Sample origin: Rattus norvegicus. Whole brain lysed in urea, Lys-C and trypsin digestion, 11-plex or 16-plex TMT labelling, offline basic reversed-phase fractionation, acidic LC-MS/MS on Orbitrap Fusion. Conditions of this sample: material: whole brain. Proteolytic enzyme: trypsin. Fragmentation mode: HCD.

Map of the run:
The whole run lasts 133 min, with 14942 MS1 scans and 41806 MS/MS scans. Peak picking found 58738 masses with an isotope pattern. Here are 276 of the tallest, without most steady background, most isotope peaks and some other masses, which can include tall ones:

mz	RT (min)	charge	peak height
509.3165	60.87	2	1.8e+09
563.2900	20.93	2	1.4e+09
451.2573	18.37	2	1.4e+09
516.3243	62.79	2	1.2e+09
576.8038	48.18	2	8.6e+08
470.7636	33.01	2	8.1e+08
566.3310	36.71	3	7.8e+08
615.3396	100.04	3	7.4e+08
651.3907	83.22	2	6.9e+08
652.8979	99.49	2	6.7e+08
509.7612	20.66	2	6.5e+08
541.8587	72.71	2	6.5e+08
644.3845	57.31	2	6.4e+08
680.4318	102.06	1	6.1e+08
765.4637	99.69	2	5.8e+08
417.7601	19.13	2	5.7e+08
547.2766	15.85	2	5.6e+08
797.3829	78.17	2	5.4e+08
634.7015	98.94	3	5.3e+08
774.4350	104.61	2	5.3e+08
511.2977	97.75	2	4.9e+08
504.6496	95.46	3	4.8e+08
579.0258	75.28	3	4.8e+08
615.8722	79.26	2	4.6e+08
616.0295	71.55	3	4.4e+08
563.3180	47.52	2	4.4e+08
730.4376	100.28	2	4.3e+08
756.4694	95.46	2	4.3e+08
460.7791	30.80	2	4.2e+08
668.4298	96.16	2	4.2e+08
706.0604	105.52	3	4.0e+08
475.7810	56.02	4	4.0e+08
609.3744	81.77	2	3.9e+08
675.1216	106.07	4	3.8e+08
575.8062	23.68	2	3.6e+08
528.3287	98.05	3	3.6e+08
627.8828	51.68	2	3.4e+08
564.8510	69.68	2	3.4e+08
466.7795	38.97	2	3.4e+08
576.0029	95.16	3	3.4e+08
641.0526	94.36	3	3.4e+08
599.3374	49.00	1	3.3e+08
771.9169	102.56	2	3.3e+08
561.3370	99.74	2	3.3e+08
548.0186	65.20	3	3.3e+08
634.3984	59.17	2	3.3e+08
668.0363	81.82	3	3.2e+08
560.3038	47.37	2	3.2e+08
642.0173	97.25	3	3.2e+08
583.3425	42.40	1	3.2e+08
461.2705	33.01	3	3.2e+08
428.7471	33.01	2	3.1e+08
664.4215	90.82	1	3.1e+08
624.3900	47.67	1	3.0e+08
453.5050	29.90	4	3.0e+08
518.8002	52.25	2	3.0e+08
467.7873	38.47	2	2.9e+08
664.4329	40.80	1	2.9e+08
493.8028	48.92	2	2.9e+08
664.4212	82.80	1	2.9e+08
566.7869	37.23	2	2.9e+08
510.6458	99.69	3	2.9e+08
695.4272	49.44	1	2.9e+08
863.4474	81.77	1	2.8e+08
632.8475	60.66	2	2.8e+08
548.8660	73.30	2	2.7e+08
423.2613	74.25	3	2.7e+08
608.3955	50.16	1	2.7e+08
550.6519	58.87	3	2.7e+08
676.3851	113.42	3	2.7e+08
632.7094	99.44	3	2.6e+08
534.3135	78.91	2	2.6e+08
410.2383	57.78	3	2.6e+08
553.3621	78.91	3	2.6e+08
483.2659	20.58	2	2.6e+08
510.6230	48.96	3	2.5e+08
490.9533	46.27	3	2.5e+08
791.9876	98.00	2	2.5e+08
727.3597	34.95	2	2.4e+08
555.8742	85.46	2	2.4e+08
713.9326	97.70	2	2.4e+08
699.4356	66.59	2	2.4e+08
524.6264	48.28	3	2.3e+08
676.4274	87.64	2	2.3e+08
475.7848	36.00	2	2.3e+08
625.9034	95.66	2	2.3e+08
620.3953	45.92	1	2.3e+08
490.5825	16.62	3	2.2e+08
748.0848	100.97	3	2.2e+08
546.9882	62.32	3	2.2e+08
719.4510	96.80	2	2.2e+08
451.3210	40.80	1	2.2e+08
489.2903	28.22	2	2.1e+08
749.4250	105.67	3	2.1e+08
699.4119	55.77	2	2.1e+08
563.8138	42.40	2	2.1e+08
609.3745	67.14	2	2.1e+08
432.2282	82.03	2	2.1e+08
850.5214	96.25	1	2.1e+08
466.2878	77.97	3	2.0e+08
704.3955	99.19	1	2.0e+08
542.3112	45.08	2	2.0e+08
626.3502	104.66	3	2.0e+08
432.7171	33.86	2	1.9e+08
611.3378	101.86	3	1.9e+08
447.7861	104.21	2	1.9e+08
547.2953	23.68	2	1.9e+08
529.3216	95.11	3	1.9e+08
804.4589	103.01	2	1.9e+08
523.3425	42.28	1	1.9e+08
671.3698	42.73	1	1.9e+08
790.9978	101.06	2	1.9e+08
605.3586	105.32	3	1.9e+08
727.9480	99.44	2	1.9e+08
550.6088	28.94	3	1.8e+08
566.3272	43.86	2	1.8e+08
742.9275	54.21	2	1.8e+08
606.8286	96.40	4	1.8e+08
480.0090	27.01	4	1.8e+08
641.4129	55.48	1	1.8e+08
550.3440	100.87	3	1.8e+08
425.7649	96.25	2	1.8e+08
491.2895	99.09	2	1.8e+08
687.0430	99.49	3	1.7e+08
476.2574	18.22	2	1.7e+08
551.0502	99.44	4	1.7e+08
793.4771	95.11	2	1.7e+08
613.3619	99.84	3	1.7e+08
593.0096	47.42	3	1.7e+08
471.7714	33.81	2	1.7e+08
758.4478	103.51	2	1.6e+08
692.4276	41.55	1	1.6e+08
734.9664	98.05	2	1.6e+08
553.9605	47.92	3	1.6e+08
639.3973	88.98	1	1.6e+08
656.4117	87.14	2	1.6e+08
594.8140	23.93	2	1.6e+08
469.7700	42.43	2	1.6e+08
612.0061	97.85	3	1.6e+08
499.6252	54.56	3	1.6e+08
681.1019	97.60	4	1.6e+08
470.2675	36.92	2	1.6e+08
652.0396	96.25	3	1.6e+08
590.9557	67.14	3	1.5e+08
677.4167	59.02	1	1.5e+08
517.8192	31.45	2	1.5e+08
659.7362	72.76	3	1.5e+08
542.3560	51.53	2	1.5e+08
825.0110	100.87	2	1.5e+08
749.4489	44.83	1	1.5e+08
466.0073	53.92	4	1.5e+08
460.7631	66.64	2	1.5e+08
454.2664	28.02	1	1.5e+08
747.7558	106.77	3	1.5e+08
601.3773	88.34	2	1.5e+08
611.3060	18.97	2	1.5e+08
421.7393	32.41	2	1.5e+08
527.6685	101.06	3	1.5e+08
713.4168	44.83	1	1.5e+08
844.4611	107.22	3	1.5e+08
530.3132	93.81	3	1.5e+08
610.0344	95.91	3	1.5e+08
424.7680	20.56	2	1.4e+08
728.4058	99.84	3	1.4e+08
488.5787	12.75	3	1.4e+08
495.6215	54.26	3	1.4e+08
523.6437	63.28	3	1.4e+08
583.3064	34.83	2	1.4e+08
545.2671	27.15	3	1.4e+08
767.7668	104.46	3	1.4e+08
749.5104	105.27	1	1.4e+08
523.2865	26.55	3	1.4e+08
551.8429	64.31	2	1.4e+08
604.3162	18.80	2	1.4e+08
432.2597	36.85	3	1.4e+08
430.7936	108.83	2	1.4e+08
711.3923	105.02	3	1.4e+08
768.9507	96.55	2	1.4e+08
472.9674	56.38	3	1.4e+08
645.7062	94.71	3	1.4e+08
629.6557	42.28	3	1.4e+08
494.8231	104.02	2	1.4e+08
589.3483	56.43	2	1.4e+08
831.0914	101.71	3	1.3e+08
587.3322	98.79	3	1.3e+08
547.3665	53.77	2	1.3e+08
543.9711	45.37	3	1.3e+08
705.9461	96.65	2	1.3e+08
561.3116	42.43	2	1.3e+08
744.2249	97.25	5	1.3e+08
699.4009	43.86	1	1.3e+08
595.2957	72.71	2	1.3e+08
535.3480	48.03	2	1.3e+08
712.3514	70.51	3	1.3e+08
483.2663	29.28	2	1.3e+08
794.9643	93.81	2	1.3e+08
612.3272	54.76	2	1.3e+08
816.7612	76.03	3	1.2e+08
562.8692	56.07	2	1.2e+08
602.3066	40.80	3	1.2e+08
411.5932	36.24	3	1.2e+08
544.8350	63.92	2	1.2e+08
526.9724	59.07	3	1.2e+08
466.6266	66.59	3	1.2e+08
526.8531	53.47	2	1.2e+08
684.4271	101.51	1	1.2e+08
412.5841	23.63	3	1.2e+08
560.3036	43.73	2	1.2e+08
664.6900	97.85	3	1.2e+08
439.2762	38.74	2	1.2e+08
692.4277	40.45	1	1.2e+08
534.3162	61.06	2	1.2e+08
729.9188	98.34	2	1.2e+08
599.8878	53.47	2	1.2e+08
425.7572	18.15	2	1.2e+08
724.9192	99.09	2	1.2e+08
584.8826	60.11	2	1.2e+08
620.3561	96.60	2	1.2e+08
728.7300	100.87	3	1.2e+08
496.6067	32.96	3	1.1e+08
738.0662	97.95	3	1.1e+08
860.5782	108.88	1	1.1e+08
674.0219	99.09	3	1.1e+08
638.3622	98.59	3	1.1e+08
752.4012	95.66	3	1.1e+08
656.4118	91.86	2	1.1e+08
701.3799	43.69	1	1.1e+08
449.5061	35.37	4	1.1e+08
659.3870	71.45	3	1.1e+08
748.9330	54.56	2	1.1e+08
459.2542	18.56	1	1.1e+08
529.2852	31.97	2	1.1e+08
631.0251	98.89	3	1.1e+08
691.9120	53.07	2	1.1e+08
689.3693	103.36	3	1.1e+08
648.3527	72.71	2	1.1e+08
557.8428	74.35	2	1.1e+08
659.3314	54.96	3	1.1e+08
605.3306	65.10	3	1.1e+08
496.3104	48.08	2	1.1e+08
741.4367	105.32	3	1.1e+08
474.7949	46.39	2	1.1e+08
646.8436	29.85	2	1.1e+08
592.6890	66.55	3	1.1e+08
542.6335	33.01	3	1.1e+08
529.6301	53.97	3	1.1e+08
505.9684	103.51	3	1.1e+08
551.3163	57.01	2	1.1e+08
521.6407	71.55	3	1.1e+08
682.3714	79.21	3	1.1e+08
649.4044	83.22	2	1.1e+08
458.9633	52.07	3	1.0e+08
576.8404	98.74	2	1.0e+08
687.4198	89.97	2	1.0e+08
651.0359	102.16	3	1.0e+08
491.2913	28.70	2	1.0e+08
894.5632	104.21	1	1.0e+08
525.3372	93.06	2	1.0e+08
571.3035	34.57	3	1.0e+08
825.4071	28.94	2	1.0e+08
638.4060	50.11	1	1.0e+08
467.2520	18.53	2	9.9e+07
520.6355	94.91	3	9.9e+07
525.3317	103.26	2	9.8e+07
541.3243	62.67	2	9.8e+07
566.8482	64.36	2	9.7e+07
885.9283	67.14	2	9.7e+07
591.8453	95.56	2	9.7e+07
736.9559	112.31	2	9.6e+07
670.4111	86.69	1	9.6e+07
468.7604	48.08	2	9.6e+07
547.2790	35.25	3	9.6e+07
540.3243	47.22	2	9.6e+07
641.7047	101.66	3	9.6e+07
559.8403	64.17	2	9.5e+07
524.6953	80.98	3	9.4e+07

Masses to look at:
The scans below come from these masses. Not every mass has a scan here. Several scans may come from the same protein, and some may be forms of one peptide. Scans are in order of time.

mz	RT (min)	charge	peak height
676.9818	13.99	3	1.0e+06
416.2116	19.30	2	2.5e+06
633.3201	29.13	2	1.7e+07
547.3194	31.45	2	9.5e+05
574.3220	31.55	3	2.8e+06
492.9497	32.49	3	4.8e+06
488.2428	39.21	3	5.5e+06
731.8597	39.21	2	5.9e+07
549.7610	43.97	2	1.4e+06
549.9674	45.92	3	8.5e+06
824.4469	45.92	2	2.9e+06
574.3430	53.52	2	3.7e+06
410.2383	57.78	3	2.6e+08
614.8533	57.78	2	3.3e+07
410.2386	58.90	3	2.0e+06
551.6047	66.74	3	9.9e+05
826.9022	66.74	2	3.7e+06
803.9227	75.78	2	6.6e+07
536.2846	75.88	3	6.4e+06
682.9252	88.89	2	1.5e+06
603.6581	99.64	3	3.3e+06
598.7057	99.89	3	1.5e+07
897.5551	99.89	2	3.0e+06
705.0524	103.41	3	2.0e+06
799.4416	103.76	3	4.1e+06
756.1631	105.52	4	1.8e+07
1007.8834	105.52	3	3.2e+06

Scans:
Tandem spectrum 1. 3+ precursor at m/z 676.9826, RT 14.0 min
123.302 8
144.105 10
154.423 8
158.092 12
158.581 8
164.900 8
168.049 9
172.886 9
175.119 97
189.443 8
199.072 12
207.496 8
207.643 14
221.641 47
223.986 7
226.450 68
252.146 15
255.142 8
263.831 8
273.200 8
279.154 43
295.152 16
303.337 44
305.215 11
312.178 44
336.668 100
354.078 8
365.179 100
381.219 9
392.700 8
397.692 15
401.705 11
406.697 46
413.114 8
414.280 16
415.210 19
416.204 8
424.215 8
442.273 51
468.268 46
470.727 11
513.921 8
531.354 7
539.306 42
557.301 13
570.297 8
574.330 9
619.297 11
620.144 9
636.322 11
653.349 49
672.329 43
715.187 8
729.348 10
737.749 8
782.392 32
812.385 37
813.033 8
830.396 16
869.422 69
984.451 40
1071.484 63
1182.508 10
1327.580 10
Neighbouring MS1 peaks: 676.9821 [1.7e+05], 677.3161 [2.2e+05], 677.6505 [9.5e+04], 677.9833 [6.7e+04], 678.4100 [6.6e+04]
Proposed sequence: (+304.21)-HDDGTQSDSENAGVHR, 99%
Source protein: Centrosomal protein 170 (Cep170, A0A0G2K315)
Interpreted peaks: 158.092 = y1-NH3+; 175.119 = y1+; 221.641 = b1++; 279.154 = b2++; 295.152 = y2-NH3+; 305.215 = whole tag; 312.178 = y2+; 336.668 = b3++; 365.179 = b4++; 406.697 = b5-H2O++; 414.280 = a1+; 442.273 = b1+; 468.268 = y4+; 470.727 = b6-H2O++; 539.306 = y5+; 557.301 = b2+; 636.322 = y6-NH3+; 653.349 = y6+; 672.329 = b3+; 729.348 = b4+; 782.392 = y7+; 812.385 = b5-H2O+; 830.396 = b5+; 869.422 = y8+; 984.451 = y9+; 1071.484 = y10+; 1182.508 = y11-NH3+

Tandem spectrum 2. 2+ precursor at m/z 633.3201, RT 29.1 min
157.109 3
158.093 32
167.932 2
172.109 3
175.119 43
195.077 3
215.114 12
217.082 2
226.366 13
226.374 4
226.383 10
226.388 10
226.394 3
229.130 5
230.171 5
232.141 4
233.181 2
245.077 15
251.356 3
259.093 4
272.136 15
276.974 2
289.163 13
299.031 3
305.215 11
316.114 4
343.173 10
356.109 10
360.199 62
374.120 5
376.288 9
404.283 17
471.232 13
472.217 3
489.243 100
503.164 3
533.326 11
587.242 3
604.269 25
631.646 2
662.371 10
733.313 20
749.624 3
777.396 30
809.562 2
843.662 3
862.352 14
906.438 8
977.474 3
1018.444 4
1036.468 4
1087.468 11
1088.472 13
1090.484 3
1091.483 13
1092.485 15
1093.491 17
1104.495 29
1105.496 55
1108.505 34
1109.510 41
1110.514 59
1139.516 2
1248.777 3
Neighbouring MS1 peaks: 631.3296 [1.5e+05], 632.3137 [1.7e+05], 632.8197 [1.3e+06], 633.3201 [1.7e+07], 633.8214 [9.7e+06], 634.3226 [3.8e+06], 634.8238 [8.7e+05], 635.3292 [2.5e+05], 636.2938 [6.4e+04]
Proposed sequence: (+304.21)-VEEDEAGGR, 99%
Source protein: Ubiquitin recognition factor in ER-associated degradation protein 1 (Ufd1, Q9ES53)
Interpreted peaks: 157.109 = y1-H2O+; 158.093 = y1-NH3+; 175.119 = y1+; 215.114 = y2-NH3+; 217.082 = internal ED-CO; 232.141 = y2+; 245.077 = internal ED; 259.093 = internal EE; 272.136 = y3-NH3+; 289.163 = y3+; 305.215 = whole tag; 316.114 = internal DEA; 343.173 = y4-NH3+; 356.109 = internal EED-H2O; 360.199 = y4+; 374.120 = internal EED; 376.288 = a1+; 404.283 = b1+; 471.232 = y5-H2O+; 472.217 = y5-NH3+; 489.243 = y5+; 503.164 = internal EEDE; 533.326 = b2+; 587.242 = y6-NH3+; 604.269 = y6+; 662.371 = b3+; 733.313 = y7+; 777.396 = b4+; 862.352 = y8+; 906.438 = b5+; 977.474 = b6+

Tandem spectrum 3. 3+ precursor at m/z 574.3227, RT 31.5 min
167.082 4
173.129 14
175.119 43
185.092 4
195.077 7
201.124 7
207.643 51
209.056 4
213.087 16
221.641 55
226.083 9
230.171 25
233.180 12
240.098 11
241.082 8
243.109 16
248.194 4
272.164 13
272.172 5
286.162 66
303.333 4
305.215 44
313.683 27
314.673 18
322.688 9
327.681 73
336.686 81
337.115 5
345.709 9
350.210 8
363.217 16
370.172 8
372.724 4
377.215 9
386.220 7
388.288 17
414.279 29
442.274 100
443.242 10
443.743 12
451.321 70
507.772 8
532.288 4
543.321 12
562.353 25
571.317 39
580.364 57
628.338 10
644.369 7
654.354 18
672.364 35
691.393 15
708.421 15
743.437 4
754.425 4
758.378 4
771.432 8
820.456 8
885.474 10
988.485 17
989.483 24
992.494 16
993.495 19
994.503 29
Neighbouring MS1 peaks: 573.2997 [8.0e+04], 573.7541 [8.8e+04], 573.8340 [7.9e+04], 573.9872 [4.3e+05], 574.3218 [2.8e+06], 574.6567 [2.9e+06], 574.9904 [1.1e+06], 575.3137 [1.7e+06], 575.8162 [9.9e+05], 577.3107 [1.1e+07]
Proposed sequence: (+304.21)-HETVNQQEK(+304.21), 99%
Source protein: Ephrin-B1 (Efnb1, P52796)
Interpreted peaks: 173.129 = internal TV-CO; 201.124 = internal TV; 221.641 = b1++; 243.109 = internal NQ; 286.162 = b2++; 305.215 = whole tag; 327.681 = b3-H2O++; 336.686 = b3++; 345.709 = y3-H2O++; 377.215 = b4-H2O++; 386.220 = b4++; 414.279 = a1+; 442.274 = b1+; 443.242 = b5++; 451.321 = y1+; 543.321 = a2+; 562.353 = y2-H2O+; 571.317 = b2+; 580.364 = y2+; 644.369 = a3+; 654.354 = b3-H2O+; 672.364 = b3+; 691.393 = y3-NH3+; 708.421 = y3+; 743.437 = a4+; 771.432 = b4+; 885.474 = b5+

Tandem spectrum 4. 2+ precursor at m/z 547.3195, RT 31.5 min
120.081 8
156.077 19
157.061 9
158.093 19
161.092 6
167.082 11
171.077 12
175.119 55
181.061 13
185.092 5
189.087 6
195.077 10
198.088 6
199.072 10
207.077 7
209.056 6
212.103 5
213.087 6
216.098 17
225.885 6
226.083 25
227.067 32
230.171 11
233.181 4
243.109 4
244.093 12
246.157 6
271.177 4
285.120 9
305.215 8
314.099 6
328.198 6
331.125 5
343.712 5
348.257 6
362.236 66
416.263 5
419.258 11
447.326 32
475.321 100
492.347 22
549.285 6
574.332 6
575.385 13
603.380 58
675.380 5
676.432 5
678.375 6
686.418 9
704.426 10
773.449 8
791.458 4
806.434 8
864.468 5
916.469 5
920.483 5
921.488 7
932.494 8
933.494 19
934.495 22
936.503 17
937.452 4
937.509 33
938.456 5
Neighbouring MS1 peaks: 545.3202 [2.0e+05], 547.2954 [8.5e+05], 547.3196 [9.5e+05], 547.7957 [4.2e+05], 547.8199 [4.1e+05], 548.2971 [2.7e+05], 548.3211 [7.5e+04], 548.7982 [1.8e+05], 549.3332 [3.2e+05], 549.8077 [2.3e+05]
Proposed sequence: (+304.21)-NTGTAGLR, 75%; else anything else, 25%
Source protein: RAB36, member RAS oncogene family (Rab36, A0ABK0L3X9), if the peptide is right
Interpreted peaks: 158.093 = y1-NH3+; 175.119 = y1+; 271.177 = y2-NH3+; 305.215 = whole tag; 328.198 = y3-NH3+; 416.263 = y4+; 419.258 = b1+; 574.332 = y6+; 675.380 = y7+; 678.375 = b4+; 806.434 = b6+

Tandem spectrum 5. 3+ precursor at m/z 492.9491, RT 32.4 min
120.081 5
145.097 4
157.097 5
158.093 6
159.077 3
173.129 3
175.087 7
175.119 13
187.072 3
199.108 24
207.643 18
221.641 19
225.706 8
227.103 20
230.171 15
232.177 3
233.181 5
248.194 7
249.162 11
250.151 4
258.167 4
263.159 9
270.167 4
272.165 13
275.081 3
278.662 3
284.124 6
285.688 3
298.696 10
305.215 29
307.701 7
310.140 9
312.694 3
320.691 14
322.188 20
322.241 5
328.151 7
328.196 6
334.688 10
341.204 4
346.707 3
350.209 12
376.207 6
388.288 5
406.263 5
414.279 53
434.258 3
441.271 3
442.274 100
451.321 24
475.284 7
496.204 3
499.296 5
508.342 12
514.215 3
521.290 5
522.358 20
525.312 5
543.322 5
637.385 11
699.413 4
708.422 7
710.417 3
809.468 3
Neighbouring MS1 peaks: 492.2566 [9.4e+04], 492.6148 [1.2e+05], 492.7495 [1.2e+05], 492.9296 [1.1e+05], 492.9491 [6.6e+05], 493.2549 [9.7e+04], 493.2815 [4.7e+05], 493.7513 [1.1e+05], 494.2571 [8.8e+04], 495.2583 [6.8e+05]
Proposed sequence: (+304.21)-HPETADAK(+304.21), 99%
Source protein: Trans-Golgi network integral membrane protein TGN38 (Ttgn1, P19814)
Interpreted peaks: 221.641 = b1++; 270.167 = b2++; 305.215 = whole tag; 310.140 = internal PET-H2O; 328.151 = internal PET; 334.688 = b3++; 376.207 = b4-H2O++; 414.279 = a1+; 442.274 = b1+; 451.321 = y1+; 514.215 = internal PETAD; 522.358 = y2+; 637.385 = y3+; 708.422 = y4+; 809.468 = y5+

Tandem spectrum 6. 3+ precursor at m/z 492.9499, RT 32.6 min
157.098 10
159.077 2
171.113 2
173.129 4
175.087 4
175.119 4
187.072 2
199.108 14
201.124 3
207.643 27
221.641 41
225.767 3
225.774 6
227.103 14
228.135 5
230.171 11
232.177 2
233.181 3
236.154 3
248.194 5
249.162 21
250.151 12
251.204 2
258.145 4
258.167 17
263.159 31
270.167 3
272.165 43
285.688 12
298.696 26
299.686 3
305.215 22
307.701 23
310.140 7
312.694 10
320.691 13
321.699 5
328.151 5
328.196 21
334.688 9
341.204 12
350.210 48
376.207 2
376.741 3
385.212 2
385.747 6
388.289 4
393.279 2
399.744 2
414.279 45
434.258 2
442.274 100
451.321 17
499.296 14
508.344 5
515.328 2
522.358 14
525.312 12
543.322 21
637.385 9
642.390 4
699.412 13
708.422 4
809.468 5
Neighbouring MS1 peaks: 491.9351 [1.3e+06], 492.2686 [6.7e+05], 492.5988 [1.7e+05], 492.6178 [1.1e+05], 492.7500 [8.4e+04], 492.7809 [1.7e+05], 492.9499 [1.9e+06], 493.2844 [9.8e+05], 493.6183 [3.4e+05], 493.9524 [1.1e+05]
The same precursor as scan 5 and at about the same time. Recurring here: scan 5's b1++, b2++, b3++, y1+, y2+, y3+, y4+ and y5+.
Proposed sequence: (+304.21)-HPETADAK(+304.21), 99%
Source protein: Trans-Golgi network integral membrane protein TGN38 (Ttgn1, P19814)
Interpreted peaks: 221.641 = b1++; 270.167 = b2++; 305.215 = whole tag; 310.140 = internal PET-H2O; 328.151 = internal PET; 334.688 = b3++; 376.207 = b4-H2O++; 385.212 = b4++; 414.279 = a1+; 442.274 = b1+; 451.321 = y1+; 522.358 = y2+; 637.385 = y3+; 708.422 = y4+; 809.468 = y5+

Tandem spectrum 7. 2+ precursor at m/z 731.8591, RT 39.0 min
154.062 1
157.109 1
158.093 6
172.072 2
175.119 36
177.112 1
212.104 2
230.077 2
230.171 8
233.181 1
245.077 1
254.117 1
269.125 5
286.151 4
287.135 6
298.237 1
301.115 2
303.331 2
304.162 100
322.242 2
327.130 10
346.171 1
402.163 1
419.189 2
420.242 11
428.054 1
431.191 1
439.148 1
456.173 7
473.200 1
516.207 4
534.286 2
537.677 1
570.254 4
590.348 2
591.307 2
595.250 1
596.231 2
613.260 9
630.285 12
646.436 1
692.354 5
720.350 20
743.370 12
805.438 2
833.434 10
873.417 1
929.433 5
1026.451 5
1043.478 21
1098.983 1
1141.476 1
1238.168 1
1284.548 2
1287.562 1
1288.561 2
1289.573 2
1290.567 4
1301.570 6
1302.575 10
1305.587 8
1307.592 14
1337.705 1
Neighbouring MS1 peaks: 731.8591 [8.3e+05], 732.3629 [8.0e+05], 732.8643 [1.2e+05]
Proposed sequence: (+304.21)-DNGELPNDER, 99%
Source protein: Neuronal cell adhesion molecule (Nrcam, P97686)
Interpreted peaks: 157.109 = y1-H2O+; 158.093 = y1-NH3+; 172.072 = internal NG; 175.119 = y1+; 212.104 = internal PN; 230.077 = internal ND; 245.077 = internal DE; 286.151 = y2-H2O+; 287.135 = y2-NH3+; 301.115 = internal NGE; 304.162 = y2+; 327.130 = internal PND; 402.163 = y3-NH3+; 419.189 = y3+; 420.242 = b1+; 456.173 = internal PNDE; 516.207 = y4-NH3+; 534.286 = b2+; 591.307 = b3+; 613.260 = y5-NH3+; 630.285 = y5+; 692.354 = a4+; 720.350 = b4+; 743.370 = y6+; 805.438 = a5+; 833.434 = b5+; 929.433 = y8+; 1026.451 = y9-NH3+; 1043.478 = y9+

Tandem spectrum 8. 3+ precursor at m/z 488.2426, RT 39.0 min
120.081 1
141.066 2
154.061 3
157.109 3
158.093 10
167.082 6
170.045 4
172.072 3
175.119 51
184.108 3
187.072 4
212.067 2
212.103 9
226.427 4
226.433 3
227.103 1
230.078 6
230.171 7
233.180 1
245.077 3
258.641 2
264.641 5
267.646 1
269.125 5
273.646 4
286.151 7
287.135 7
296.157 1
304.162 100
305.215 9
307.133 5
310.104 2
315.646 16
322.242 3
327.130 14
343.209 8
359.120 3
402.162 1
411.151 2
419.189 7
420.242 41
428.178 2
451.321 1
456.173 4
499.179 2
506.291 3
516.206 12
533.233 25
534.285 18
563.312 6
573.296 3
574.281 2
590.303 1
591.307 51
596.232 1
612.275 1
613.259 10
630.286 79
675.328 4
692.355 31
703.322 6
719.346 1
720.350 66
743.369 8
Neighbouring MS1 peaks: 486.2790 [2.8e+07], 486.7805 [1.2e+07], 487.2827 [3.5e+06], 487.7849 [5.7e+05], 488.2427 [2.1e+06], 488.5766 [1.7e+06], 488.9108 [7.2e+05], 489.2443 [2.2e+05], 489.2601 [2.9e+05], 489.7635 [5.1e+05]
Same neutral mass as scan 7, at another charge and at about the same time. The peaks in common include scan 7's b2+, b3+, b4+, y1+, y2+, y3+, y5+ and y6+.
Proposed sequence: (+304.21)-DNGELPNDER, 99%
Source protein: Neuronal cell adhesion molecule (Nrcam, P97686)
Interpreted peaks: 157.109 = y1-H2O+; 158.093 = y1-NH3+; 172.072 = internal NG; 175.119 = y1+; 184.108 = internal PN-CO; 187.072 = internal GE; 212.103 = internal PN; 230.078 = internal ND; 245.077 = internal DE; 286.151 = y2-H2O+; 287.135 = y2-NH3+; 304.162 = y2+; 305.215 = whole tag; 307.133 = y5-NH3++; 315.646 = y5++; 327.130 = internal PND; 359.120 = internal NDE; 402.162 = y3-NH3+; 419.189 = y3+; 420.242 = b1+; 456.173 = internal PNDE; 506.291 = a2+; 516.206 = y4-NH3+; 533.233 = y4+; 534.285 = b2+; 563.312 = a3+; 573.296 = b3-H2O+; 574.281 = b3-NH3+; 591.307 = b3+; 612.275 = y5-H2O+; 613.259 = y5-NH3+; 630.286 = y5+; 692.355 = a4+; 703.322 = b4-NH3+; 720.350 = b4+; 743.369 = y6+

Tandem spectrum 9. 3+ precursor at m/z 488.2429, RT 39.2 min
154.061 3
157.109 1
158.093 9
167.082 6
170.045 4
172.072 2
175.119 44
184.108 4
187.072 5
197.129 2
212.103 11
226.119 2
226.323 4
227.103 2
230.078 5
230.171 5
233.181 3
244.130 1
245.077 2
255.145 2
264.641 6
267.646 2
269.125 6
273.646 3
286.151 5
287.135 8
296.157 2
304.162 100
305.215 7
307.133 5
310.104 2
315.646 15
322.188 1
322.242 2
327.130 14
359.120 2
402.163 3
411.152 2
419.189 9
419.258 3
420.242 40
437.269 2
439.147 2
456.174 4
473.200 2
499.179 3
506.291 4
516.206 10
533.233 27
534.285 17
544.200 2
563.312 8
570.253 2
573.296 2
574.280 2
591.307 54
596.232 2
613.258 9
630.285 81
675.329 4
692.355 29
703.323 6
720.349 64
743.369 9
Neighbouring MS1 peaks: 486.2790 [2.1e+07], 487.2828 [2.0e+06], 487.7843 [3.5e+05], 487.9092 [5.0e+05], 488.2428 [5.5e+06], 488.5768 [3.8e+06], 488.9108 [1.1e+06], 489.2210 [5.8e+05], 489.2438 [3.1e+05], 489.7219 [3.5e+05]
The same precursor as scan 8 and at about the same time. The peaks in common include that scan's b4+, y1+, y2+, y3+, y4+, y5+, y5++ and y6+.
Proposed sequence: (+304.21)-DNGELPNDER, 99%
Source protein: Neuronal cell adhesion molecule (Nrcam, P97686)
Interpreted peaks: 157.109 = y1-H2O+; 158.093 = y1-NH3+; 172.072 = internal NG; 175.119 = y1+; 184.108 = internal PN-CO; 187.072 = internal GE; 212.103 = internal PN; 230.078 = internal ND; 245.077 = internal DE; 286.151 = y2-H2O+; 287.135 = y2-NH3+; 304.162 = y2+; 305.215 = whole tag; 307.133 = y5-NH3++; 315.646 = y5++; 327.130 = internal PND; 359.120 = internal NDE; 402.163 = y3-NH3+; 419.189 = y3+; 420.242 = b1+; 456.174 = internal PNDE; 506.291 = a2+; 516.206 = y4-NH3+; 533.233 = y4+; 534.285 = b2+; 563.312 = a3+; 573.296 = b3-H2O+; 574.280 = b3-NH3+; 591.307 = b3+; 613.258 = y5-NH3+; 630.285 = y5+; 692.355 = a4+; 703.323 = b4-NH3+; 720.349 = b4+; 743.369 = y6+

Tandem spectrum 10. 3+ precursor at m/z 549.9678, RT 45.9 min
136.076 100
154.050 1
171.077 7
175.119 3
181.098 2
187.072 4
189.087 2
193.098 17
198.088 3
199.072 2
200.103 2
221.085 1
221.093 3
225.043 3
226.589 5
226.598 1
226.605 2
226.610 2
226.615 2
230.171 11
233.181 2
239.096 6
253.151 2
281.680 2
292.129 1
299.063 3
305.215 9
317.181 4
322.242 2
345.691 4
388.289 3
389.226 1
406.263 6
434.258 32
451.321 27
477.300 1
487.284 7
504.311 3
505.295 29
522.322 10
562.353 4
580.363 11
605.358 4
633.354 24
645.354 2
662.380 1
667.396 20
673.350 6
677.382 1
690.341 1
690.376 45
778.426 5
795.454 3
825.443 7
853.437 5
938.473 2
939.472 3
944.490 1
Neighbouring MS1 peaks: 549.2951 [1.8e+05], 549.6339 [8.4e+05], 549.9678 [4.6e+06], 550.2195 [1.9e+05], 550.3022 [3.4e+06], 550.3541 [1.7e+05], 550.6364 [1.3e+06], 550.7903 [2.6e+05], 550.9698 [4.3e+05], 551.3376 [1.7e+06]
Proposed sequence: (+304.21)-EAQGYQSEK(+304.21), 99%
Source protein: Centrosomal protein 170 (Cep170, A0A0G2K315)
Interpreted peaks: 136.076 = imm(Y); 193.098 = internal GY-CO; 200.103 = internal AQ; 221.093 = internal GY; 281.680 = y2-H2O++; 292.129 = internal YQ; 305.215 = whole tag; 389.226 = y4-H2O++; 406.263 = a1+; 434.258 = b1+; 451.321 = y1+; 477.300 = a2+; 487.284 = b2-H2O+; 505.295 = b2+; 562.353 = y2-H2O+; 580.363 = y2+; 605.358 = a3+; 633.354 = b3+; 662.380 = a4+; 667.396 = y3+; 673.350 = b4-NH3+; 690.376 = b4+; 778.426 = y4-NH3+; 795.454 = y4+; 825.443 = a5+; 853.437 = b5+

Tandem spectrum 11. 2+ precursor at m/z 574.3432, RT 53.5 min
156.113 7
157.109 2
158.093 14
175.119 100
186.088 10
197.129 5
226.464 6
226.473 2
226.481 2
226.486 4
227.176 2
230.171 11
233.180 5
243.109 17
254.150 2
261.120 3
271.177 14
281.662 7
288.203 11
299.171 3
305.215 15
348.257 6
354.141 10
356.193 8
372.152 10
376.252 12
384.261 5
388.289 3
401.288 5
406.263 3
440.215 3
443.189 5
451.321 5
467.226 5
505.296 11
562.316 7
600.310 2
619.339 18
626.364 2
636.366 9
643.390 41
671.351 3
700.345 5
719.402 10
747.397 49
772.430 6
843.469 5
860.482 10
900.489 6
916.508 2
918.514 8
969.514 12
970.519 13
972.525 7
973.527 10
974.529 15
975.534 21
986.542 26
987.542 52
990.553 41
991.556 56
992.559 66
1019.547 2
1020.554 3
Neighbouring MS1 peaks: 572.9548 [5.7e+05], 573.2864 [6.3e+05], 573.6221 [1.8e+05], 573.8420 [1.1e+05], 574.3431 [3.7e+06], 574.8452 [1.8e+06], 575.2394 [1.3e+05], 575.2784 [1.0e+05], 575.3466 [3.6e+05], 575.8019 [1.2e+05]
Proposed sequence: (+304.21)-AEGGQILR, 99%
Source protein: Sorting nexin-16 (Snx16, P57769)
Interpreted peaks: 157.109 = y1-H2O+; 158.093 = y1-NH3+; 175.119 = y1+; 243.109 = internal GGQ; 271.177 = y2-NH3+; 288.203 = y2+; 299.171 = internal GQI; 305.215 = whole tag; 348.257 = a1+; 356.193 = internal GGQI; 372.152 = internal EGGQ; 376.252 = b1+; 384.261 = y3-NH3+; 401.288 = y3+; 505.296 = b2+; 562.316 = b3+; 619.339 = b4+; 626.364 = y6-NH3+; 643.390 = y6+; 719.402 = a5+; 747.397 = b5+; 772.430 = y7+; 860.482 = b6+

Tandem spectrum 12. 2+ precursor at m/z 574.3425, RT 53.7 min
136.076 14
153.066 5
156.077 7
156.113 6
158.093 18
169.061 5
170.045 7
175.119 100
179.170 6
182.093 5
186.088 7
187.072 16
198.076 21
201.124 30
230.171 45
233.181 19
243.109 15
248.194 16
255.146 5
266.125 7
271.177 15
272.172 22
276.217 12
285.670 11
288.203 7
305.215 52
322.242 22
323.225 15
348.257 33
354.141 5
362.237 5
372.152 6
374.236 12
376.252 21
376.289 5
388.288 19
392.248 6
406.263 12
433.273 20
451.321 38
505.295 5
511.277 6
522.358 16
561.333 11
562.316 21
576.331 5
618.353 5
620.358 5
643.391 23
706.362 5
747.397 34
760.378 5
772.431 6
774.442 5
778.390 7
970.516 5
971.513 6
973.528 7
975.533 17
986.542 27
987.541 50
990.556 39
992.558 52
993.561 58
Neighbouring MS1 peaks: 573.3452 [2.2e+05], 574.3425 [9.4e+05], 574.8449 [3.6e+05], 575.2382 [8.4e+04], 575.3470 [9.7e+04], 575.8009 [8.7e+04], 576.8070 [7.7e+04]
The same precursor as scan 11 and at about the same time. The peaks in common include that scan's b1+, b2+, b3+, b5+, y1+, y2+, y6+ and y7+.
Proposed sequence: (+304.21)-AEGGQILR, 98%
Source protein: Sorting nexin-16 (Snx16, P57769)
Interpreted peaks: 158.093 = y1-NH3+; 175.119 = y1+; 243.109 = internal GGQ; 271.177 = y2-NH3+; 288.203 = y2+; 305.215 = whole tag; 348.257 = a1+; 372.152 = internal EGGQ; 376.252 = b1+; 505.295 = b2+; 562.316 = b3+; 643.391 = y6+; 747.397 = b5+; 772.431 = y7+

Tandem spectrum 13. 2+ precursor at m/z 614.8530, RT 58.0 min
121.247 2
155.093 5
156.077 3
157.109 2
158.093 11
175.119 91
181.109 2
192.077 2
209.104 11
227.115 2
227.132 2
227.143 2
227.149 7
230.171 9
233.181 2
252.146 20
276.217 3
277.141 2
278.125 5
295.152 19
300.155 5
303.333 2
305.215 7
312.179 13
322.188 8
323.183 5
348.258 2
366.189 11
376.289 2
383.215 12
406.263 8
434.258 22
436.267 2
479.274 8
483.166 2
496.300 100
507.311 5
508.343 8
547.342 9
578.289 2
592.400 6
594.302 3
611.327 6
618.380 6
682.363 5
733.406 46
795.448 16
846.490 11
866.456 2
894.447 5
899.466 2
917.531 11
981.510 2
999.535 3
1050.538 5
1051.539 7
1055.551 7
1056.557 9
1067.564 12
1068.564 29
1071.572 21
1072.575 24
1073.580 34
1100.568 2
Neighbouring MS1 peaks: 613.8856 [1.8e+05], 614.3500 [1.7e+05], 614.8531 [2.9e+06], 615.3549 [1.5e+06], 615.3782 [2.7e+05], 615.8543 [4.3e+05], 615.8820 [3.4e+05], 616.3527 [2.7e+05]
Proposed sequence: (+304.21)-ELADIAHR, 99%
Source protein: Fructose-bisphosphate aldolase A (Aldoa, P05065)
Interpreted peaks: 157.109 = y1-H2O+; 158.093 = y1-NH3+; 175.119 = y1+; 181.109 = internal AH-CO; 209.104 = internal AH; 295.152 = y2-NH3+; 300.155 = internal LAD; 305.215 = whole tag; 312.179 = y2+; 322.188 = internal IAH; 366.189 = y3-NH3+; 383.215 = y3+; 406.263 = a1+; 434.258 = b1+; 479.274 = y4-NH3+; 496.300 = y4+; 547.342 = b2+; 594.302 = y5-NH3+; 611.327 = y5+; 618.380 = b3+; 682.363 = y6+; 733.406 = b4+; 795.448 = y7+; 846.490 = b5+; 917.531 = b6+

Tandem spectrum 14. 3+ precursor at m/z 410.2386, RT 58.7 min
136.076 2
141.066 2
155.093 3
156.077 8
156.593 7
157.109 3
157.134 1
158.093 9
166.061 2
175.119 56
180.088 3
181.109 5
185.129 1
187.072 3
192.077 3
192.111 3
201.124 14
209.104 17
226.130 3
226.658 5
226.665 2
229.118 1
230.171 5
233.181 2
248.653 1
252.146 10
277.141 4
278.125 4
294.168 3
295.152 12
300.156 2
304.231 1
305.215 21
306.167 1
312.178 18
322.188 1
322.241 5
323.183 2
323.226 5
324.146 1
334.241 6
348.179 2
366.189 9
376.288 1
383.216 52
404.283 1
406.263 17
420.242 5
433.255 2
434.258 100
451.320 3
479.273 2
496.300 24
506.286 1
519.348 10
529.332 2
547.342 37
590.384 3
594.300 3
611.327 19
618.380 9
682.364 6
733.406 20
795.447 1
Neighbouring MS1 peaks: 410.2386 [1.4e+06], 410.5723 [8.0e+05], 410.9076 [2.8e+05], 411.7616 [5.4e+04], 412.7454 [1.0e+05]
The same neutral mass as scan 13, in a different charge state. The peaks in common include scan 13's b4+, y1+, y2+, y3+, y4+, y5+, y6+ and y7+.
Proposed sequence: (+304.21)-ELADIAHR, 99%
Source protein: Fructose-bisphosphate aldolase A (Aldoa, P05065)
Interpreted peaks: 156.593 = y2++; 157.109 = y1-H2O+; 157.134 = internal LA-CO; 158.093 = y1-NH3+; 175.119 = y1+; 181.109 = internal AH-CO; 185.129 = internal LA; 187.072 = internal AD; 192.111 = y3++; 201.124 = internal DI-CO; 209.104 = internal AH; 229.118 = internal DI; 248.653 = y4++; 294.168 = y2-H2O+; 295.152 = y2-NH3+; 300.156 = internal LAD; 305.215 = whole tag; 306.167 = y5++; 312.178 = y2+; 322.188 = internal IAH; 366.189 = y3-NH3+; 383.216 = y3+; 406.263 = a1+; 434.258 = b1+; 479.273 = y4-NH3+; 496.300 = y4+; 519.348 = a2+; 529.332 = b2-H2O+; 547.342 = b2+; 590.384 = a3+; 594.300 = y5-NH3+; 611.327 = y5+; 618.380 = b3+; 682.364 = y6+; 733.406 = b4+; 795.447 = y7+

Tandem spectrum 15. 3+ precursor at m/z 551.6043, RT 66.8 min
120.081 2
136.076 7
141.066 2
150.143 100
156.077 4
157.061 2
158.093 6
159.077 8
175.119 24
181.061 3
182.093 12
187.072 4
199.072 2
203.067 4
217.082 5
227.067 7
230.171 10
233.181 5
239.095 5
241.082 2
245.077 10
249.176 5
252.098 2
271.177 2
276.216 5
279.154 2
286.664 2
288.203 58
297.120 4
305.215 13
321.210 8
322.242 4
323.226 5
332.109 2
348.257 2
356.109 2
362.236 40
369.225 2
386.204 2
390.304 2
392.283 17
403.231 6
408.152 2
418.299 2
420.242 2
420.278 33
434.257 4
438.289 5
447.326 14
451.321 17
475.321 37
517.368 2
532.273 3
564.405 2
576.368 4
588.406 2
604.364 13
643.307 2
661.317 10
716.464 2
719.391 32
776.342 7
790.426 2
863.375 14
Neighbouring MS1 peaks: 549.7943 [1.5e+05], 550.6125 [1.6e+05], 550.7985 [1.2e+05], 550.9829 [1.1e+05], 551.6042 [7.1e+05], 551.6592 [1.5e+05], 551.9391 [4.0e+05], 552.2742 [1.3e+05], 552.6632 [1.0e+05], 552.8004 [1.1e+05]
Proposed sequence: (+304.21)-GIEDASDEEDLR, 99%
Source protein: Protein kinase C and casein kinase substrate in neurons 3 (Pacsin3, A0A8I6AS02)
Interpreted peaks: 141.066 = internal AS-H2O; 158.093 = y1-NH3+; 159.077 = internal AS; 175.119 = y1+; 187.072 = internal DA; 203.067 = internal SD; 217.082 = internal ED-CO; 227.067 = internal ED-H2O; 245.077 = internal ED; 271.177 = y2-NH3+; 288.203 = y2+; 305.215 = whole tag; 332.109 = internal SDE; 362.236 = b1+; 386.204 = y3-NH3+; 403.231 = y3+; 447.326 = a2+; 475.321 = b2+; 532.273 = y4+; 576.368 = a3+; 604.364 = b3+; 643.307 = y5-H2O+; 661.317 = y5+; 719.391 = b4+; 776.342 = y6+; 790.426 = b5+; 863.375 = y7+

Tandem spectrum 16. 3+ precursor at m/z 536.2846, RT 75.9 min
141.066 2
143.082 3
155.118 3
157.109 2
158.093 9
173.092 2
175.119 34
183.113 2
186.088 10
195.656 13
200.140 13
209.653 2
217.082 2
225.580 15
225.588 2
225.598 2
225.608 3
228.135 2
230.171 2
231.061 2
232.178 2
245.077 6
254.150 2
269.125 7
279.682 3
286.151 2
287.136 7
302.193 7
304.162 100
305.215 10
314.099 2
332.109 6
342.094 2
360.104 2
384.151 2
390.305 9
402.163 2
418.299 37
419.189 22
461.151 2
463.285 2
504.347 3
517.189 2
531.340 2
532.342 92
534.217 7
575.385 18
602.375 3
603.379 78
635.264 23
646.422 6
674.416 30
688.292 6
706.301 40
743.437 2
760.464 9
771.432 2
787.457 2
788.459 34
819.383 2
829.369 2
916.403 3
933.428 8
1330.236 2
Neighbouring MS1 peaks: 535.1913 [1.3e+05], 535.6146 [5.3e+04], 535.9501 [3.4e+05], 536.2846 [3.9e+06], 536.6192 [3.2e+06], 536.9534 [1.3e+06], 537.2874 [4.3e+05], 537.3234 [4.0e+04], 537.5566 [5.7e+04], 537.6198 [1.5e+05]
Proposed sequence: (+304.21)-INAANIATDDER, 99%
Source protein: Sodium/potassium-transporting ATPase subunit beta-2 (Atp1b2, P13638)
Interpreted peaks: 143.082 = internal AA; 157.109 = y1-H2O+; 158.093 = y1-NH3+; 173.092 = internal AT; 175.119 = y1+; 186.088 = internal NA; 200.140 = internal NI-CO; 217.082 = internal TD; 228.135 = internal NI; 231.061 = internal DD; 245.077 = internal DE; 286.151 = y2-H2O+; 287.136 = y2-NH3+; 304.162 = y2+; 305.215 = whole tag; 314.099 = internal TDD-H2O; 332.109 = internal TDD; 342.094 = internal DDE-H2O; 360.104 = internal DDE; 390.305 = a1+; 402.163 = y3-NH3+; 418.299 = b1+; 419.189 = y3+; 461.151 = internal TDDE; 504.347 = a2+; 517.189 = y4-NH3+; 532.342 = b2+; 534.217 = y4+; 575.385 = a3+; 603.379 = b3+; 635.264 = y5+; 646.422 = a4+; 674.416 = b4+; 688.292 = y6-H2O+; 706.301 = y6+; 760.464 = a5+; 771.432 = b5-NH3+; 788.459 = b5+; 819.383 = y7+; 916.403 = y8-NH3+; 933.428 = y8+

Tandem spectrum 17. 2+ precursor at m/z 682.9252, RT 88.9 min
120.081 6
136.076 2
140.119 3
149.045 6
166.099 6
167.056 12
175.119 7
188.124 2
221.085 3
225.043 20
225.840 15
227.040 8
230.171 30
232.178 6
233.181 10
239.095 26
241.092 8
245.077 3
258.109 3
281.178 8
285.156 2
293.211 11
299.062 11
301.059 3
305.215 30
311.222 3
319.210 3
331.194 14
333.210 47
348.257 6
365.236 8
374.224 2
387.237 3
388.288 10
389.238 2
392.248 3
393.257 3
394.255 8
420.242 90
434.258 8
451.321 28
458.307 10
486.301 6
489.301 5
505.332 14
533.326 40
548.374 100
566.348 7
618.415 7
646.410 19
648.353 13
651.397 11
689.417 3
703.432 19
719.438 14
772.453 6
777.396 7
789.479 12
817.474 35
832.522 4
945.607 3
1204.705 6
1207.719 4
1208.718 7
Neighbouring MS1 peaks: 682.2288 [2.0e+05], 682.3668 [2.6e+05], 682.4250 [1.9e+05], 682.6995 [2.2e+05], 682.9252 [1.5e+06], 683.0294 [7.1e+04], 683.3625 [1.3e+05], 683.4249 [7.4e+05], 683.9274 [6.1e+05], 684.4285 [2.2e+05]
Proposed sequence: (+304.21)-DLLGNPK(+304.21), 75%; else (+304.21)-DILGNPK(+304.21), 20%
I/L variants: identical fragment masses.
Source protein: Carboxylesterase 1D (Ces1d, P16303)
Interpreted peaks for the first candidate: 285.156 = internal LGN; 305.215 = whole tag; 392.248 = a1+; 420.242 = b1+; 451.321 = y1+; 505.332 = a2+; 533.326 = b2+; 548.374 = y2+; 618.415 = a3+; 646.410 = b3+; 703.432 = b4+; 719.438 = y4+; 789.479 = a5+; 817.474 = b5+; 832.522 = y5+; 945.607 = y6+

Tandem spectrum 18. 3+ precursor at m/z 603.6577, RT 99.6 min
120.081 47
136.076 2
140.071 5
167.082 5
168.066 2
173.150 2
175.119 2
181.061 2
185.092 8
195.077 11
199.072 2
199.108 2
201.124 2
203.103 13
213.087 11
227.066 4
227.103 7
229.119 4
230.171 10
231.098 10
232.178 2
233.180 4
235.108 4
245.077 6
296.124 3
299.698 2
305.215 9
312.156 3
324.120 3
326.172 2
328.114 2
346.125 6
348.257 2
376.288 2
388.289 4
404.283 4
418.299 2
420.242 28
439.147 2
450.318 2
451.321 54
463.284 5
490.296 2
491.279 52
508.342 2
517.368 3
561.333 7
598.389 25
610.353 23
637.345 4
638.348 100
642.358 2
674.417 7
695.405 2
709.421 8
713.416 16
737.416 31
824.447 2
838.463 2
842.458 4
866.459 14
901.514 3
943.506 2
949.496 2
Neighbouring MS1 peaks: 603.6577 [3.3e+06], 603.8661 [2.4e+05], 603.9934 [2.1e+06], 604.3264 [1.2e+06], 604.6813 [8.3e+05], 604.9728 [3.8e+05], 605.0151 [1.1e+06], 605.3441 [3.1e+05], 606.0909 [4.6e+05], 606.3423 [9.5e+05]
Proposed sequence: (+304.21)-DAFVETEDFK(+304.21), 99%
Source protein: Sphingomyelin phosphodiesterase 2 (Smpd2, Q9ET64)
Interpreted peaks: 120.081 = imm(F); 201.124 = internal VE-CO; 203.103 = internal ET-CO; 213.087 = internal ET-H2O; 227.066 = internal ED-H2O; 229.119 = internal VE; 231.098 = internal ET; 245.077 = internal ED; 299.698 = y2++; 305.215 = whole tag; 328.114 = internal TED-H2O; 346.125 = internal TED; 420.242 = b1+; 451.321 = y1+; 463.284 = a2+; 491.279 = b2+; 598.389 = y2+; 610.353 = a3+; 638.348 = b3+; 695.405 = y3-H2O+; 709.421 = a4+; 713.416 = y3+; 737.416 = b4+; 824.447 = y4-H2O+; 838.463 = a5+; 842.458 = y4+; 866.459 = b5+; 943.506 = y5+; 949.496 = b6-H2O+

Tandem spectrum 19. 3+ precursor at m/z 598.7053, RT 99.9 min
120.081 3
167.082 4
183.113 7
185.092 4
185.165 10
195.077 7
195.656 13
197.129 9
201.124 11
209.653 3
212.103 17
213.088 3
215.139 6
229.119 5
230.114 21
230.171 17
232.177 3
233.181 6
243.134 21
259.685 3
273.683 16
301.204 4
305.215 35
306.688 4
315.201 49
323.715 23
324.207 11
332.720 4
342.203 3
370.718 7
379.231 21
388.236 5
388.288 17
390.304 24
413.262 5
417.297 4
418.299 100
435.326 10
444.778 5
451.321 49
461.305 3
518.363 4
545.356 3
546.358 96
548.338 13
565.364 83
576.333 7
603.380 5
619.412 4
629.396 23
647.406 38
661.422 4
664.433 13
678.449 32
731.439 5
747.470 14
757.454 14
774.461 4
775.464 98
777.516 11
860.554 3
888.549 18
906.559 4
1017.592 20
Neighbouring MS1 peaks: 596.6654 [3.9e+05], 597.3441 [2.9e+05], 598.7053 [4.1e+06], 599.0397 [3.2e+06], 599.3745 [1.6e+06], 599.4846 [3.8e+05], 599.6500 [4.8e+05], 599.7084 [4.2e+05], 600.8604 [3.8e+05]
Proposed sequence: (+304.21)-IQTQIEVINK(+304.21), 99%
Source protein: Isoform XA of Plasma membrane calcium-transporting ATPase 4 (Atp2b4, Q64542-2)
Interpreted peaks: 201.124 = internal EV-CO; 212.103 = internal QT-H2O; 215.139 = internal IE-CO; 229.119 = internal EV; 230.114 = internal QT; 243.134 = internal IE; 305.215 = whole tag; 342.203 = internal IEV; 390.304 = a1+; 418.299 = b1+; 444.778 = y5-H2O++; 451.321 = y1+; 518.363 = a2+; 546.358 = b2+; 548.338 = y2-NH3+; 565.364 = y2+; 619.412 = a3+; 629.396 = b3-H2O+; 647.406 = b3+; 661.422 = y3-NH3+; 678.449 = y3+; 747.470 = a4+; 757.454 = b4-H2O+; 775.464 = b4+; 777.516 = y4+; 860.554 = a5+; 888.549 = b5+; 906.559 = y5+; 1017.592 = b6+

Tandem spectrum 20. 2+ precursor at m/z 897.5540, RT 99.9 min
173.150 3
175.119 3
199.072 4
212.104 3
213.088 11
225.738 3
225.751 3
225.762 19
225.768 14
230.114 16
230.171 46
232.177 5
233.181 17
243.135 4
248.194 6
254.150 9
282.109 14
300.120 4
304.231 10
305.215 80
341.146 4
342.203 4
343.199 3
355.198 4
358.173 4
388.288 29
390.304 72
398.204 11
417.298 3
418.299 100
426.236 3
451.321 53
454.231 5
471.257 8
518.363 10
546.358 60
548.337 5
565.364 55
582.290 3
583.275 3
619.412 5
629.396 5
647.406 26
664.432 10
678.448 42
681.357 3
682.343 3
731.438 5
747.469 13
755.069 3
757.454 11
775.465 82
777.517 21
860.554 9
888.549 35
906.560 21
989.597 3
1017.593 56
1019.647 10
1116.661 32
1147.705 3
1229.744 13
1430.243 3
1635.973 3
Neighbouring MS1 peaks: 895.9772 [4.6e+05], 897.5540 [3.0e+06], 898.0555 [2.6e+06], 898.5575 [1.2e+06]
The same neutral mass as scan 19, in a different charge state and at about the same time. Recurring here: scan 19's b4+, b5+, b6+, y1+, y2+, y3+, y4+ and y5+.
Proposed sequence: (+304.21)-IQTQIEVINK(+304.21), 99%
Source protein: Isoform XA of Plasma membrane calcium-transporting ATPase 4 (Atp2b4, Q64542-2)
Interpreted peaks: 212.104 = internal QT-H2O; 230.114 = internal QT; 243.135 = internal IE; 305.215 = whole tag; 342.203 = internal IEV; 343.199 = internal TQI; 358.173 = internal QTQ; 390.304 = a1+; 418.299 = b1+; 451.321 = y1+; 471.257 = internal QTQI; 518.363 = a2+; 546.358 = b2+; 548.337 = y2-NH3+; 565.364 = y2+; 619.412 = a3+; 629.396 = b3-H2O+; 647.406 = b3+; 678.448 = y3+; 747.469 = a4+; 757.454 = b4-H2O+; 775.465 = b4+; 777.517 = y4+; 860.554 = a5+; 888.549 = b5+; 906.560 = y5+; 989.597 = a6+; 1017.593 = b6+; 1019.647 = y6+; 1116.661 = b7+; 1147.705 = y7+; 1229.744 = b8+

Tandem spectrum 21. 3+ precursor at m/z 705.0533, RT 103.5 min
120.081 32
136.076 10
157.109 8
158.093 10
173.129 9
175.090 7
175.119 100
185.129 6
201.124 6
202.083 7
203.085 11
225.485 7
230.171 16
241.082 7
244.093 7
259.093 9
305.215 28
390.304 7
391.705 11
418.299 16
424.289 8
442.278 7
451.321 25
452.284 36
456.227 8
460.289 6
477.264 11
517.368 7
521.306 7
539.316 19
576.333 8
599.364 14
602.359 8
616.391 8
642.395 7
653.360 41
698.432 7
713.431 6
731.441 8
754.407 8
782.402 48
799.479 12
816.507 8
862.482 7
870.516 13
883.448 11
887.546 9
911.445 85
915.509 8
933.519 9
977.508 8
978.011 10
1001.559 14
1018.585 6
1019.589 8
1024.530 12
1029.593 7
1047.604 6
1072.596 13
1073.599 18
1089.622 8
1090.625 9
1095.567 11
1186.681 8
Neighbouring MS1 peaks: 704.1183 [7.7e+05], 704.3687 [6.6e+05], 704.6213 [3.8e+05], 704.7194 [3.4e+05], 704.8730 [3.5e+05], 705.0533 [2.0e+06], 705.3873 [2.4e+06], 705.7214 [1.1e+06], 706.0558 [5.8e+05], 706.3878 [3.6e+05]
Proposed sequence: (+304.21)-FSNEEIAMATVTALRR, 99%
Source protein: Fructose-bisphosphate aldolase A (Aldoa, P05065)
Interpreted peaks: 120.081 = imm(F); 157.109 = y1-H2O+; 158.093 = y1-NH3+; 173.129 = internal TV-CO; 175.090 = internal AM-CO; 175.119 = y1+; 185.129 = internal IA; 201.124 = internal TV; 202.083 = internal SN; 203.085 = internal AM; 241.082 = internal EE-H2O; 244.093 = internal NE; 259.093 = internal EE; 305.215 = whole tag; 424.289 = a1+; 442.278 = internal TALR; 452.284 = b1+; 521.306 = b2-H2O+; 539.316 = b2+; 599.364 = y5-NH3+; 616.391 = y5+; 653.360 = b3+; 698.432 = y6-NH3+; 754.407 = a4+; 782.402 = b4+; 799.479 = y7-NH3+; 816.507 = y7+; 870.516 = y8-NH3+; 883.448 = a5+; 887.546 = y8+; 911.445 = b5+; 1001.559 = y9-NH3+; 1018.585 = y9+; 1024.530 = b6+; 1072.596 = y10-NH3+; 1089.622 = y10+; 1090.625 = y10+ iso1; 1095.567 = b7+

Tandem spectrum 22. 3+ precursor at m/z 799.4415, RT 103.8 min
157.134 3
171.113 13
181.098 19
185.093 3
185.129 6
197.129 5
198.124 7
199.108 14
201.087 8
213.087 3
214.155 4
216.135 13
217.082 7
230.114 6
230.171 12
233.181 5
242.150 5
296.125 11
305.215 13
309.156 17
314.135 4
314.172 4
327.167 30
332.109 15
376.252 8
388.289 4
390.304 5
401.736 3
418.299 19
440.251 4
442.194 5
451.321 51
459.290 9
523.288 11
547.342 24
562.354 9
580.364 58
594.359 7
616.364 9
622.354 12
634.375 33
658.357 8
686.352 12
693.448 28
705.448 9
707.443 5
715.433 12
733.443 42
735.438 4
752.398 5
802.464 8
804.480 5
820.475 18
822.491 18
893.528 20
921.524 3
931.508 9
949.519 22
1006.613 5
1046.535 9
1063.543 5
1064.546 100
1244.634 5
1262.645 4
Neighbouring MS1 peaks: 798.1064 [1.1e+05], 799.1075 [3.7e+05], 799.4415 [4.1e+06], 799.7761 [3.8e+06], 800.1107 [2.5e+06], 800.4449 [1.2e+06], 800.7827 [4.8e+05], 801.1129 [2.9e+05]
Proposed sequence: (+304.21)-LESVSEDPTQLAEIEK(+304.21), 99%
Source protein: N-terminal kinase-like protein (Scyl1, Q5M9F8)
Interpreted peaks: 157.134 = internal LA-CO; 171.113 = internal PT-CO; 181.098 = internal PT-H2O; 185.093 = internal DP-CO; 185.129 = internal LA; 199.108 = internal PT; 201.087 = internal AE; 213.087 = internal DP; 214.155 = internal QL-CO; 217.082 = internal ES; 230.114 = internal TQ; 242.150 = internal QL; 296.125 = internal DPT-H2O; 305.215 = whole tag; 309.156 = internal PTQ-H2O; 314.135 = internal DPT; 314.172 = internal LAE; 327.167 = internal PTQ; 332.109 = internal SED; 390.304 = a1+; 418.299 = b1+; 440.251 = internal PTQL; 442.194 = internal DPTQ; 451.321 = y1+; 547.342 = b2+; 562.354 = y2-H2O+; 580.364 = y2+; 616.364 = b3-H2O+; 634.375 = b3+; 693.448 = y3+; 705.448 = a4+; 715.433 = b4-H2O+; 733.443 = b4+; 802.464 = b5-H2O+; 804.480 = y4-H2O+; 820.475 = b5+; 822.491 = y4+; 893.528 = y5+; 921.524 = a6+; 931.508 = b6-H2O+; 949.519 = b6+; 1006.613 = y6+; 1046.535 = b7-H2O+; 1064.546 = b7+; 1244.634 = b9-H2O+; 1262.645 = b9+

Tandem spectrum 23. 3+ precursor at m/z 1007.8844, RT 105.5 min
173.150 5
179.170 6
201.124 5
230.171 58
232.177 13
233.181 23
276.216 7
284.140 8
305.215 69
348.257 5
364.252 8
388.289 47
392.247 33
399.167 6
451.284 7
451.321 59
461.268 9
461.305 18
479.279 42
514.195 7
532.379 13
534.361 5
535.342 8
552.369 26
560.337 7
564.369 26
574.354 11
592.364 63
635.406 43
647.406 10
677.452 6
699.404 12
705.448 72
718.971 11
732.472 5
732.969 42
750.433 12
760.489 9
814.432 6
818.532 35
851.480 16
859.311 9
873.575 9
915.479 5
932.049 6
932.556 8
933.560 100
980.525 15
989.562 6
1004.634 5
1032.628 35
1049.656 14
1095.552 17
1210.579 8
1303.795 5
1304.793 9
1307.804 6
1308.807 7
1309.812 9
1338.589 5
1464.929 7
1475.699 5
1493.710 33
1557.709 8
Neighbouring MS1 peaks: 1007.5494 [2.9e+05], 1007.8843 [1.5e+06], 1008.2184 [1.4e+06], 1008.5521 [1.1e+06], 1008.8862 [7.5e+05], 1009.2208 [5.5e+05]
Proposed sequence: (+304.21)-SSILLDVK(+304.21)PWDDETDM(+15.99)TK(+304.21), 99%
Source protein: Elongation factor 1-beta (Eef1b2, A6IPG1)
Interpreted peaks: 201.124 = internal SI; 284.140 = internal PW; 305.215 = whole tag; 364.252 = a1+; 392.247 = b1+; 399.167 = internal PWD; 451.284 = a2+; 451.321 = y1+; 461.268 = b2-H2O+; 479.279 = b2+; 514.195 = internal PWDD; 532.379 = internal VK(+304.21); 534.361 = y2-H2O+; 535.342 = y2-NH3+; 552.369 = y2+; 564.369 = a3+; 574.354 = b3-H2O+; 592.364 = b3+; 635.406 = y3-CH4SO+; 647.406 = internal DVK(+304.21); 677.452 = a4+; 699.404 = y3+; 705.448 = b4+; 732.969 = b8++; 750.433 = y4-CH4SO+; 760.489 = internal LDVK(+304.21); 814.432 = y4+; 818.532 = b5+; 851.480 = y5-CH4SO+; 915.479 = y5+; 932.049 = b11++; 932.556 = b11++ iso1; 933.560 = b6+; 980.525 = y6-CH4SO+; 989.562 = b12++; 1004.634 = a7+; 1032.628 = b7+; 1095.552 = y7-CH4SO+; 1210.579 = y8-CH4SO+; 1464.929 = b8+; 1493.710 = y10-CH4SO+; 1557.709 = y10+

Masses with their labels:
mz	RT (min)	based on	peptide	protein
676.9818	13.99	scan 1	(+304.21)-HDDGTQSDSENAGVHR	Cep170
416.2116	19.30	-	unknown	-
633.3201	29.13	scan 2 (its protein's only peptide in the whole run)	(+304.21)-VEEDEAGGR	Ufd1 (rests on one peptide)
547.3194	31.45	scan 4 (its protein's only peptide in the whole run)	(+304.21)-NTGTAGLR (uncertain)	Rab36, if the peptide is right (rests on one peptide)
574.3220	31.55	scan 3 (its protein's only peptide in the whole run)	(+304.21)-HETVNQQEK(+304.21)	Efnb1 (rests on one peptide)
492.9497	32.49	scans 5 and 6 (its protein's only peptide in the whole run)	(+304.21)-HPETADAK(+304.21)	Ttgn1 (rests on one peptide)
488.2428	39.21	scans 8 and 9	(+304.21)-DNGELPNDER	Nrcam
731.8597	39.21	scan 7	(+304.21)-DNGELPNDER	Nrcam
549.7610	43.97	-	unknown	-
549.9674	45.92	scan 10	(+304.21)-EAQGYQSEK(+304.21)	Cep170
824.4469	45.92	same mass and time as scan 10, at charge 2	(+304.21)-EAQGYQSEK(+304.21)	Cep170
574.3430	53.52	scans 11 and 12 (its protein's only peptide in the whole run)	(+304.21)-AEGGQILR	Snx16 (rests on one peptide)
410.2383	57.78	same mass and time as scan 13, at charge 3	(+304.21)-ELADIAHR	Aldoa
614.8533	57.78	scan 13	(+304.21)-ELADIAHR	Aldoa
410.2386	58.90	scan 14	(+304.21)-ELADIAHR	Aldoa
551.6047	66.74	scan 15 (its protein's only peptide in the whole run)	(+304.21)-GIEDASDEEDLR	Pacsin3 (rests on one peptide)
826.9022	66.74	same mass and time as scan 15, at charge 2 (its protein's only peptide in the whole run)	(+304.21)-GIEDASDEEDLR	Pacsin3 (rests on one peptide)
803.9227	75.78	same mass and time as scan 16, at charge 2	(+304.21)-INAANIATDDER	Atp1b2
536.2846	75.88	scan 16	(+304.21)-INAANIATDDER	Atp1b2
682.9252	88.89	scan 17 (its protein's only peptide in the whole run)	(+304.21)-DLLGNPK(+304.21) (I or L uncertain)	Ces1d (rests on one peptide)
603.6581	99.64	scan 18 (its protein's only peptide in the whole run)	(+304.21)-DAFVETEDFK(+304.21)	Smpd2 (rests on one peptide)
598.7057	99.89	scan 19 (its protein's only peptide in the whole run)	(+304.21)-IQTQIEVINK(+304.21)	Atp2b4 (rests on one peptide)
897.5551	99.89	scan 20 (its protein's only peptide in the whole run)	(+304.21)-IQTQIEVINK(+304.21)	Atp2b4 (rests on one peptide)
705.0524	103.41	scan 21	(+304.21)-FSNEEIAMATVTALRR	Aldoa
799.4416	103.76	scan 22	(+304.21)-LESVSEDPTQLAEIEK(+304.21)	Scyl1
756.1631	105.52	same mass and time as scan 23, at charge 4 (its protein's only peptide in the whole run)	(+304.21)-SSILLDVK(+304.21)PWDDETDM(+15.99)TK(+304.21)	Eef1b2 (rests on one peptide)
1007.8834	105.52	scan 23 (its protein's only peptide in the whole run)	(+304.21)-SSILLDVK(+304.21)PWDDETDM(+15.99)TK(+304.21)	Eef1b2 (rests on one peptide)

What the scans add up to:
- Scans 1 and 10: 2 peptides of Centrosomal protein 170 (Cep170, A0A0G2K315). These scans cover residues 372-387 and 738-746 of its 1650 residues.
- Scans 13, 14 and 21: 2 peptides of Fructose-bisphosphate aldolase A (Aldoa, P05065). These scans cover residues 15-22 and 244-259 of its 364 residues.